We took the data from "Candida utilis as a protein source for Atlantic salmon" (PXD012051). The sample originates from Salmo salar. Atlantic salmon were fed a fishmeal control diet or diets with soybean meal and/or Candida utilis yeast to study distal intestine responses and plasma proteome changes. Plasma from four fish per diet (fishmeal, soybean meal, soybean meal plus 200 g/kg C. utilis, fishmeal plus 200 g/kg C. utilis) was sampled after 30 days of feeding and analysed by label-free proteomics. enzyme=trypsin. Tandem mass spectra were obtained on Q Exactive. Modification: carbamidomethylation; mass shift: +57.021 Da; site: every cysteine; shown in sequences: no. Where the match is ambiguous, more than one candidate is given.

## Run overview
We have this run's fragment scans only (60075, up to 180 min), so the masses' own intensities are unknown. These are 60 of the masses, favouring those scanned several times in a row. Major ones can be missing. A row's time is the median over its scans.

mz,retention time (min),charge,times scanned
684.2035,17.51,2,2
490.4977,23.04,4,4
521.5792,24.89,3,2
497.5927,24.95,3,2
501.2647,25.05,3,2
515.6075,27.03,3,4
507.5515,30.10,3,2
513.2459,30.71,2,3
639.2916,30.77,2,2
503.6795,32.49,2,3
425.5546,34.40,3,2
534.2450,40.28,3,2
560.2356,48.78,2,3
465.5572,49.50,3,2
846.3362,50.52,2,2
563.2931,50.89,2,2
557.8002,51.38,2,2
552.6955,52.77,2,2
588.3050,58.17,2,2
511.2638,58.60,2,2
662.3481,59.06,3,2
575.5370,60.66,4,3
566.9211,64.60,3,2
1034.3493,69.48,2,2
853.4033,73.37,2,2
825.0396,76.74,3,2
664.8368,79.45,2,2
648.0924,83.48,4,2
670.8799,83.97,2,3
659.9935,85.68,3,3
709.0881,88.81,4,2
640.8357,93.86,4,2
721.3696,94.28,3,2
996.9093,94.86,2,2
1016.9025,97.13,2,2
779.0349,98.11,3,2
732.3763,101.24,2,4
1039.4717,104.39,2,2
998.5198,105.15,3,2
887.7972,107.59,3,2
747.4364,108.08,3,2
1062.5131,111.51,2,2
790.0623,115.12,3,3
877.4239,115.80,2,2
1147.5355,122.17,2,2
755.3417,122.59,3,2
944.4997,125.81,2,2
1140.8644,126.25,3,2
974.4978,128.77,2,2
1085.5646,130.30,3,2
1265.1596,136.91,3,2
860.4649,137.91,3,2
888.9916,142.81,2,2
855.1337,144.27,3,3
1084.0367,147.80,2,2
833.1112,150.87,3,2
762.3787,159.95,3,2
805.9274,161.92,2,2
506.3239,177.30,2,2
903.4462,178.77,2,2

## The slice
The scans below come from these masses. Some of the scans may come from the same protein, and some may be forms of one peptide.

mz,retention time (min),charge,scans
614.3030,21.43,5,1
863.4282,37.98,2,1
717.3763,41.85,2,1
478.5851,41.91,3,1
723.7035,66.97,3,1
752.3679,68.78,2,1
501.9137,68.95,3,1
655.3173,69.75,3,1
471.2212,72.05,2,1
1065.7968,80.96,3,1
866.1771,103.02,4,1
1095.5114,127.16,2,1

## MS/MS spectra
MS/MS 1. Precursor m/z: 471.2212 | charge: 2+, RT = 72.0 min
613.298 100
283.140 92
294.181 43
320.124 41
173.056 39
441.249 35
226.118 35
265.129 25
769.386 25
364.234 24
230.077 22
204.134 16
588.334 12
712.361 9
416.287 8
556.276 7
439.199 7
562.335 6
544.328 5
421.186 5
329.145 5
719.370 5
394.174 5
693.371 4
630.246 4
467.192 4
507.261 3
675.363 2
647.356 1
Assignment: GDGVGDFFK, 0.99
Protein: Fibrinogen alpha chain isoform X1 (fga, A0A1S3SBW9)
Peak labels:
* 294.18 = y2
* 441.25 = y3
* 556.28 = y4
* 613.30 = y5
* 712.36 = y6
* 769.39 = y7
* 173.06 = b2
* 230.08 = b3
* 329.15 = b4
* 630.25 = b7-18
* 320.12 = int(GDF)
* 467.19 = int(GDFF)

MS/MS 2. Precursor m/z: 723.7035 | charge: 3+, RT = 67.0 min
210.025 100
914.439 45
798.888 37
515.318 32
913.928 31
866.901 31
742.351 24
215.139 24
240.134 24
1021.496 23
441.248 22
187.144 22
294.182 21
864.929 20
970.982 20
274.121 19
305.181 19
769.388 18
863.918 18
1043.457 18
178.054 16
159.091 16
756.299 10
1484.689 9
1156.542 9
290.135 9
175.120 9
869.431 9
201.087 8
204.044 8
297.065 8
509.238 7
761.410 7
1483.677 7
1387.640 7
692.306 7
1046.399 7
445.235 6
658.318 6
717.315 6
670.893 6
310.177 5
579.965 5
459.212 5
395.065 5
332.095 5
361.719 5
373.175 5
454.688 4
Relative to scan 1, this peptide measures about 1227.66 Da heavier. Shared peaks include scan 1's y2, y3 and y7.
Assignment: KTITELGGGGGTRGDGVGDFFK, 0.90
Protein: Fibrinogen alpha chain isoform X1 (fga, A0A1S3SBW9)
Peak labels:
* 294.18 = y2
* 441.25 = y3
* 769.39 = y7
* 1483.68 = y16
* 742.35 = y16^2+
* 798.89 = y17^2+
* 913.93 = y19^2+
* 864.93 = b19^2+
* 1484.69 = y16 13C

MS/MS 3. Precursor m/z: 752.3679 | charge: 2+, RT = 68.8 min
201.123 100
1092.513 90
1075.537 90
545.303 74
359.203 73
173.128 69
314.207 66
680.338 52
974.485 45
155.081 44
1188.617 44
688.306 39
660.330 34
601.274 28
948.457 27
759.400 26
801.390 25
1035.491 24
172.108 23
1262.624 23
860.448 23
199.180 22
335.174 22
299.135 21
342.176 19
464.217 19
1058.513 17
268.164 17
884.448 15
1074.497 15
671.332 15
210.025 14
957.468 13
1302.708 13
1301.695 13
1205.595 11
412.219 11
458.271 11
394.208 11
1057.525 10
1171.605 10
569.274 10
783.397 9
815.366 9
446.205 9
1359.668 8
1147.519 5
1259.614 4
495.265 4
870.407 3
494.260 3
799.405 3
Assignment: GSPGLGSFLSHEGMK, 0.99
Protein: Fibrinogen alpha chain isoform X1 (fga, A0A1S3SBW9)
Peak labels:
* 335.17 = y3
* 464.22 = y4
* 601.27 = y5
* 688.31 = y6
* 801.39 = y7
* 948.46 = y8
* 1035.49 = y9
* 1092.51 = y10
* 1205.60 = y11
* 1262.62 = y12
* 1359.67 = y13
* 680.34 = y13^2+
* 299.14 = b4
* 412.22 = b5
* 446.21 = y4-18
* 1074.50 = y10-18
* 671.33 = y13-18^2+
* 394.21 = b5-18
* 268.16 = int(PGL)

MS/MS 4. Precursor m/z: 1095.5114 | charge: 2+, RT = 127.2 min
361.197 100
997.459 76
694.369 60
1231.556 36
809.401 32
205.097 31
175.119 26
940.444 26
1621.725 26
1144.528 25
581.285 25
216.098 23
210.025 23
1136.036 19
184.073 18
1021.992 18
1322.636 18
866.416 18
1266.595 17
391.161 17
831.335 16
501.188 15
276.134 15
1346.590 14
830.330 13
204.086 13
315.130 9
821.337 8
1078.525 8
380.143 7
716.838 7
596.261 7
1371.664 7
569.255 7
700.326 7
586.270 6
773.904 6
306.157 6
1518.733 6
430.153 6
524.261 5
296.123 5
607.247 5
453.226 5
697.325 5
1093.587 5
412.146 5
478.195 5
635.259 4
Assignment: AKTGGTGFGGDPFGMDLGAFMR, 0.90
Protein: Fibrinogen alpha chain isoform X1 (fga, A0A1S3SBW9)
Peak labels:
* 175.12 = y1
* 306.16 = y2
* 453.23 = y3
* 524.26 = y4
* 581.29 = y5
* 694.37 = y6
* 809.40 = y7
* 940.44 = y8
* 997.46 = y9
* 1144.53 = y10
* 216.10 = int(TGG)
* 276.13 = int(GAF)

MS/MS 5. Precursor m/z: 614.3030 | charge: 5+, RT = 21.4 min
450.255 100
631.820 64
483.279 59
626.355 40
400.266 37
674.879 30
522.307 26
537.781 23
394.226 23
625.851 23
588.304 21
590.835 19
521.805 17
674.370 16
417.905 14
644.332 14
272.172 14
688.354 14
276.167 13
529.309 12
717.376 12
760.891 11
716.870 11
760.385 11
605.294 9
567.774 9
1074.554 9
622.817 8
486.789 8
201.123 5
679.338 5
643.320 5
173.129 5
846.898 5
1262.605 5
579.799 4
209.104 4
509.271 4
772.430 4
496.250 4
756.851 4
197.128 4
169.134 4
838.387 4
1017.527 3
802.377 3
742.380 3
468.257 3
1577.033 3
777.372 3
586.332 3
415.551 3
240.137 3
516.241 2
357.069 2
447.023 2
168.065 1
Assignment: VTGTHFKPSTSGSSSSSGLSTGSGTKDEPRK, 0.90
Protein: Fibrinogen alpha chain isoform X1 (fga, A0A1S3SBW9)
Peak labels:
* 400.27 = y3
* 529.31 = y4
* 644.33 = y5
* 772.43 = y6
* 1017.53 = y9
* 509.27 = y9^2+
* 1074.55 = y10
* 537.78 = y10^2+
* 588.30 = y11^2+
* 631.82 = y12^2+
* 716.87 = y14^2+
* 760.39 = y15^2+
* 201.12 = b2
* 496.25 = b5
* 643.32 = b6
* 846.90 = b18^2+
* 622.82 = y12-18^2+
* 240.14 = b3-18
* 838.39 = b18-17^2+
* 173.13 = a2
* 468.26 = a5
* 717.38 = y14^2+ 13C
* 760.89 = y15^2+ 13C

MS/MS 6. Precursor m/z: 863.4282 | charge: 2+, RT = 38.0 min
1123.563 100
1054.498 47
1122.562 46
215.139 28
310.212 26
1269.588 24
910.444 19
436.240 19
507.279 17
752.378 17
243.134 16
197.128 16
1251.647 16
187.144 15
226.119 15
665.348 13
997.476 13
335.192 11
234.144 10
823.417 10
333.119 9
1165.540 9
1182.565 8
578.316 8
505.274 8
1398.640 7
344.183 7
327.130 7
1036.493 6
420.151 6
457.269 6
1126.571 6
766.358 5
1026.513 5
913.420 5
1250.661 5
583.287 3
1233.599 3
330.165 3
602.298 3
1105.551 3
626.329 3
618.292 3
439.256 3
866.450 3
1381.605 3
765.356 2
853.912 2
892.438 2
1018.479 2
Assignment: LTLESQGSSASSAATTSK, 0.99
Protein: Fibrinogen alpha chain isoform X1 (fga, A0A1S3SBW9)
Peak labels:
* 234.14 = y2
* 335.19 = y3
* 436.24 = y4
* 507.28 = y5
* 578.32 = y6
* 665.35 = y7
* 752.38 = y8
* 823.42 = y9
* 910.44 = y10
* 997.48 = y11
* 1054.50 = y12
* 1182.57 = y13
* 1269.59 = y14
* 1398.64 = y15
* 215.14 = b2
* 457.27 = b4
* 892.44 = y10-18
* 1036.49 = y12-18
* 1165.54 = y13-17
* 1381.61 = y15-17
* 197.13 = b2-18
* 310.21 = b3-18
* 439.26 = b4-18
* 187.14 = a2
* 243.13 = int(LE)
* 330.17 = int(LES)
* 344.18 = int(TLE)

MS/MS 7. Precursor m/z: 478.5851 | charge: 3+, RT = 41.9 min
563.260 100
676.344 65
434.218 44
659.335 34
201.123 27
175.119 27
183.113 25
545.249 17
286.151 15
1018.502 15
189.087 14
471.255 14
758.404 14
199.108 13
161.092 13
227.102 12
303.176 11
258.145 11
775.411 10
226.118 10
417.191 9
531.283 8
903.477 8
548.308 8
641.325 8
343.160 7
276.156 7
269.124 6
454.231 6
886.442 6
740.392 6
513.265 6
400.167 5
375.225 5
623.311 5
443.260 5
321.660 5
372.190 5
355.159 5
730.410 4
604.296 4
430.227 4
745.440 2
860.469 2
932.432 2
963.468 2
Assignment: TSVKDQVIEMQR, 0.99
Protein: Fibrinogen alpha chain isoform X1 (fga, A0A1S3SBW9)
Peak labels:
* 175.12 = y1
* 303.18 = y2
* 434.22 = y3
* 563.26 = y4
* 676.34 = y5
* 775.41 = y6
* 903.48 = y7
* 1018.50 = y8
* 189.09 = b2
* 659.34 = b6
* 758.40 = b7
* 286.15 = y2-17
* 417.19 = y3-17
* 545.25 = y4-18
* 886.44 = y7-17
* 513.27 = b5-18
* 641.33 = b6-18
* 321.66 = b6-17^2+
* 740.39 = b7-18
* 161.09 = a2
* 730.41 = a7
* 343.16 = int(DQV)
* 372.19 = int(KDQ)
* 430.23 = int(SVKD)
* 471.26 = int(VKDQ)

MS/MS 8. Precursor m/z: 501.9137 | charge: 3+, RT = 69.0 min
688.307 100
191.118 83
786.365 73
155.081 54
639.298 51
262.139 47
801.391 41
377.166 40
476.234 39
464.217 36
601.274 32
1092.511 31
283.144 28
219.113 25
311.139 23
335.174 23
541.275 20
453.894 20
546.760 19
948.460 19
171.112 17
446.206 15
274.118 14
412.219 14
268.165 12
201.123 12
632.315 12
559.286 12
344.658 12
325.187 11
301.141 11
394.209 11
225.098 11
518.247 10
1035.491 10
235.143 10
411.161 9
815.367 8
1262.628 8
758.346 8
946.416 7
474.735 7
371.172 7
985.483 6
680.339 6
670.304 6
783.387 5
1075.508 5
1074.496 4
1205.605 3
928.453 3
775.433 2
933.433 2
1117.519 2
The same neutral mass as scan 3, at another charge and at about the same time. Shared peaks include scan 3's y6, y7, y8, y9, y10, y11, y12 and y13^2+.
Assignment: GSPGLGSFLSHEGMK, 0.99
Protein: Fibrinogen alpha chain isoform X1 (fga, A0A1S3SBW9)
Peak labels:
* 335.17 = y3
* 464.22 = y4
* 601.27 = y5
* 301.14 = y5^2+
* 688.31 = y6
* 344.66 = y6^2+
* 801.39 = y7
* 948.46 = y8
* 474.74 = y8^2+
* 1035.49 = y9
* 518.25 = y9^2+
* 1092.51 = y10
* 546.76 = y10^2+
* 1205.61 = y11
* 1262.63 = y12
* 680.34 = y13^2+
* 453.89 = y13^3+
* 412.22 = b5
* 446.21 = y4-18
* 783.39 = y7-18
* 1074.50 = y10-18
* 394.21 = b5-18
* 268.17 = int(PGL)
* 325.19 = int(PGLG)
* 411.16 = int(SHEG)
* 559.29 = int(PGLGSF)
* 1075.51 = y10-18 13C
Probable second peptide in the scan: AFFYVDDK (2+, m/z 502.74): b2 219.11, y2 262.14, y3 377.17, y4 476.23, y5 639.30, y6 786.37, y7 933.43

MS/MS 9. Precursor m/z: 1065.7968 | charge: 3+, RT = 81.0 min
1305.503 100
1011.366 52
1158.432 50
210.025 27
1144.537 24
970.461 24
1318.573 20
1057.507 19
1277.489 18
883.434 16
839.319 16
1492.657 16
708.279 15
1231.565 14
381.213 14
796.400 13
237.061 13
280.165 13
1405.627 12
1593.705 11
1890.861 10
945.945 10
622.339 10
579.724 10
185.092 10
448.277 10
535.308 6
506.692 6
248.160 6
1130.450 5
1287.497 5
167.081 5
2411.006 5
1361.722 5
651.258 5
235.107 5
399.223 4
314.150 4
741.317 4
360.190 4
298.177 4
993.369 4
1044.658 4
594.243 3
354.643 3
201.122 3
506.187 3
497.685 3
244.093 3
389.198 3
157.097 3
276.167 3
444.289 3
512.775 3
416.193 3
Assignment: HGGGGGGGGGGMGDFFPSLTSSSSSSSSSSSSSLTK, 0.99
Protein: Fibrinogen alpha chain isoform X1 (fga, A0A1S3SBW9)
Peak labels:
* 248.16 = y2
* 448.28 = y4
* 535.31 = y5
* 622.34 = y6
* 796.40 = y8
* 883.43 = y9
* 970.46 = y10
* 1057.51 = y11
* 1144.54 = y12
* 1231.57 = y13
* 1405.63 = y15
* 1492.66 = y16
* 1593.71 = y17
* 1890.86 = y20
* 945.95 = y20^2+
* 651.26 = b10
* 708.28 = b11
* 354.64 = b11^2+
* 839.32 = b12
* 1011.37 = b14
* 506.19 = b14^2+
* 1158.43 = b15
* 579.72 = b15^2+
* 1305.50 = b16
* 1287.50 = b16-18
* 157.10 = int(PS-28)
* 167.08 = int(PS-18)
* 185.09 = int(PS)
* 201.12 = int(SL)
* 280.17 = int(PSL-18)
* 298.18 = int(PSL)
* 399.22 = int(PSLT)

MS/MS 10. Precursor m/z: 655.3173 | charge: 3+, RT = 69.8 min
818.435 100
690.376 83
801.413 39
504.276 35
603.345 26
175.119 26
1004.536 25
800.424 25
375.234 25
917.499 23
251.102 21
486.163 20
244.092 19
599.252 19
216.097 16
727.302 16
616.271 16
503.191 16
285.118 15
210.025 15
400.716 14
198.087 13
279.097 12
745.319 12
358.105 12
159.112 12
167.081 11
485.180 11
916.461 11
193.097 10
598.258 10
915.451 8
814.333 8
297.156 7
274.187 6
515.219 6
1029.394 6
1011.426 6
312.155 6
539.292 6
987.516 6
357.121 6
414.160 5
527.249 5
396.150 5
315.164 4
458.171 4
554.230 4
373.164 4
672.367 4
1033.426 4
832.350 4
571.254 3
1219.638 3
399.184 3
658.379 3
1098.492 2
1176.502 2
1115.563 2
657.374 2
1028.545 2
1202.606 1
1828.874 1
Assignment: QMDQLESQSVQSVETVR, 0.99
Protein: Fibrinogen alpha chain isoform X1 (fga, A0A1S3SBW9)
Peak labels:
* 175.12 = y1
* 274.19 = y2
* 375.23 = y3
* 504.28 = y4
* 603.35 = y5
* 690.38 = y6
* 818.44 = y7
* 917.50 = y8
* 1004.54 = y9
* 503.19 = b4
* 616.27 = b5
* 745.32 = b6
* 832.35 = b7
* 672.37 = y6-18
* 800.42 = y7-18
* 801.41 = y7-17
* 400.72 = y7-18^2+
* 987.52 = y9-17
* 1115.56 = y10-17
* 1202.61 = y11-17
* 357.12 = b3-18
* 358.11 = b3-17
* 485.18 = b4-18
* 486.16 = b4-17
* 598.26 = b5-18
* 599.25 = b5-17
* 727.30 = b6-18
* 814.33 = b7-18
* 198.09 = int(SQ-18)
* 216.10 = int(SQ)
* 244.09 = int(DQ)
* 297.16 = int(QSV-18)
* 315.16 = int(QSV)

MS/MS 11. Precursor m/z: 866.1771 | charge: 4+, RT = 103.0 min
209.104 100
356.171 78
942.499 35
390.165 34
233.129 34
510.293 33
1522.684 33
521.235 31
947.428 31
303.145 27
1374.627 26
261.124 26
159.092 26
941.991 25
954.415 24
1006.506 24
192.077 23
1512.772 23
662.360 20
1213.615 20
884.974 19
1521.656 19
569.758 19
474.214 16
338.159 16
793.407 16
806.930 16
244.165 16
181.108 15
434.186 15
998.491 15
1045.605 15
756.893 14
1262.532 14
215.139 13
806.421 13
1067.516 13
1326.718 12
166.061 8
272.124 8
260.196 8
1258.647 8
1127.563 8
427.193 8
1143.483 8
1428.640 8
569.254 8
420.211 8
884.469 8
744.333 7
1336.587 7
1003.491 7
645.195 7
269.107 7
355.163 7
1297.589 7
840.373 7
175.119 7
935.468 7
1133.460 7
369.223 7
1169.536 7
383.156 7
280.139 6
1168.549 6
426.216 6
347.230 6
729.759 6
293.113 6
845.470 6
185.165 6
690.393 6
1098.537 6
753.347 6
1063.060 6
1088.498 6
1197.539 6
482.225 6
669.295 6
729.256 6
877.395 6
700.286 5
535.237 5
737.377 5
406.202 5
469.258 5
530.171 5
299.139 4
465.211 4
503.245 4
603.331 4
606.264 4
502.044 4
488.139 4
Assignment: GGKYDPGSNAPYEIEN(deam)GVVWLTYRPADYSLK picked at isotope +1, 0.90
Protein: Fibrinogen alpha chain isoform X1 (fga, A0A1S3SBW9)
Peak labels:
* 260.20 = y2
* 347.23 = y3
* 510.29 = y4
* 793.41 = y7
* 1213.62 = y10
* 1326.72 = y11
* 1512.77 = y12
* 756.89 = y12^2+
* 806.42 = y13^2+
* 884.47 = y15^2+
* 941.99 = y16^2+
* 1006.51 = y17^2+
* 1063.06 = y18^2+
* 1127.56 = y19^2+
* 406.20 = b4
* 521.24 = b5
* 261.12 = b5^2+
* 338.16 = b7^2+
* 947.43 = b10
* 474.21 = b10^2+
* 1336.59 = b13
* 744.33 = b8-18
* 465.21 = b10-18^2+
* 1374.63 = b25-17^2+
* 272.12 = int(N(deam)GV)
* 390.17 = int(PYE)
* 427.19 = int(PGSNA)
* 503.25 = int(PYEI)
* 535.24 = int(YEIE)
* 159.09 = W immonium
* 806.93 = y13^2+ 13C
* 884.97 = y15^2+ 13C
* 942.50 = y16^2+ 13C

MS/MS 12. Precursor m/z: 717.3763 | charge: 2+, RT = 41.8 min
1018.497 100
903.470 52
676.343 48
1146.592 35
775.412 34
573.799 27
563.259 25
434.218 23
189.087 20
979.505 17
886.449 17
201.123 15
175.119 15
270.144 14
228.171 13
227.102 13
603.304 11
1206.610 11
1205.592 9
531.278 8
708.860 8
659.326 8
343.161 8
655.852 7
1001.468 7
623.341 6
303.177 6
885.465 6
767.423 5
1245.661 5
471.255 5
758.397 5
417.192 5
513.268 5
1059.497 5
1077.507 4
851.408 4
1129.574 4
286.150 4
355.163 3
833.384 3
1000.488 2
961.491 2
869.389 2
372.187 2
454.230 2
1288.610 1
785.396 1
The same neutral mass as scan 7, in a different charge state and at about the same time. Recurring here: that scan's y1, y2, y3, y4, y5, y6, y7 and y8.
Assignment: TSVKDQVIEMQR, 0.99
Protein: Fibrinogen alpha chain isoform X1 (fga, A0A1S3SBW9)
Peak labels:
* 175.12 = y1
* 303.18 = y2
* 434.22 = y3
* 563.26 = y4
* 676.34 = y5
* 775.41 = y6
* 903.47 = y7
* 1018.50 = y8
* 1146.59 = y9
* 573.80 = y9^2+
* 1245.66 = y10
* 189.09 = b2
* 531.28 = b5
* 758.40 = b7
* 286.15 = y2-17
* 417.19 = y3-17
* 885.47 = y7-18
* 886.45 = y7-17
* 1000.49 = y8-18
* 1001.47 = y8-17
* 1129.57 = y9-17
* 270.14 = b3-18
* 513.27 = b5-18
* 708.86 = parent-17^2+
* 228.17 = int(VK)
* 343.16 = int(DQV)
* 372.19 = int(KDQ)
* 471.26 = int(VKDQ)

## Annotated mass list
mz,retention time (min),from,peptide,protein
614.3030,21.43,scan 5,VTGTHFKPSTSGSSSSSGLSTGSGTKDEPRK,fga
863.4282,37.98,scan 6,LTLESQGSSASSAATTSK,fga
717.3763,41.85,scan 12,TSVKDQVIEMQR,fga
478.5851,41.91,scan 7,TSVKDQVIEMQR,fga
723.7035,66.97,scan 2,KTITELGGGGGTRGDGVGDFFK,fga
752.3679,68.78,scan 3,GSPGLGSFLSHEGMK,fga
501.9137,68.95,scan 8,GSPGLGSFLSHEGMK,fga
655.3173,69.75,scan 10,QMDQLESQSVQSVETVR,fga
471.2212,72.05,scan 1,GDGVGDFFK,fga
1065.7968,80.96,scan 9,HGGGGGGGGGGMGDFFPSLTSSSSSSSSSSSSSLTK,fga
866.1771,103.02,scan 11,GGKYDPGSNAPYEIEN(deam)GVVWLTYRPADYSLK picked at isotope +1,fga
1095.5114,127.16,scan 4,AKTGGTGFGGDPFGMDLGAFMR,fga

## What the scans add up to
- Scans 1, 2, 3, 4, 5, 6, 7, 8, 9, 10, 11 and 12: 10 peptides of Fibrinogen alpha chain isoform X1 (fga, A0A1S3SBW9). These scans cover residues 154-165, 200-216, 256-325, 388-423, 440-461, 644-658 and 698-728 of its 740 residues.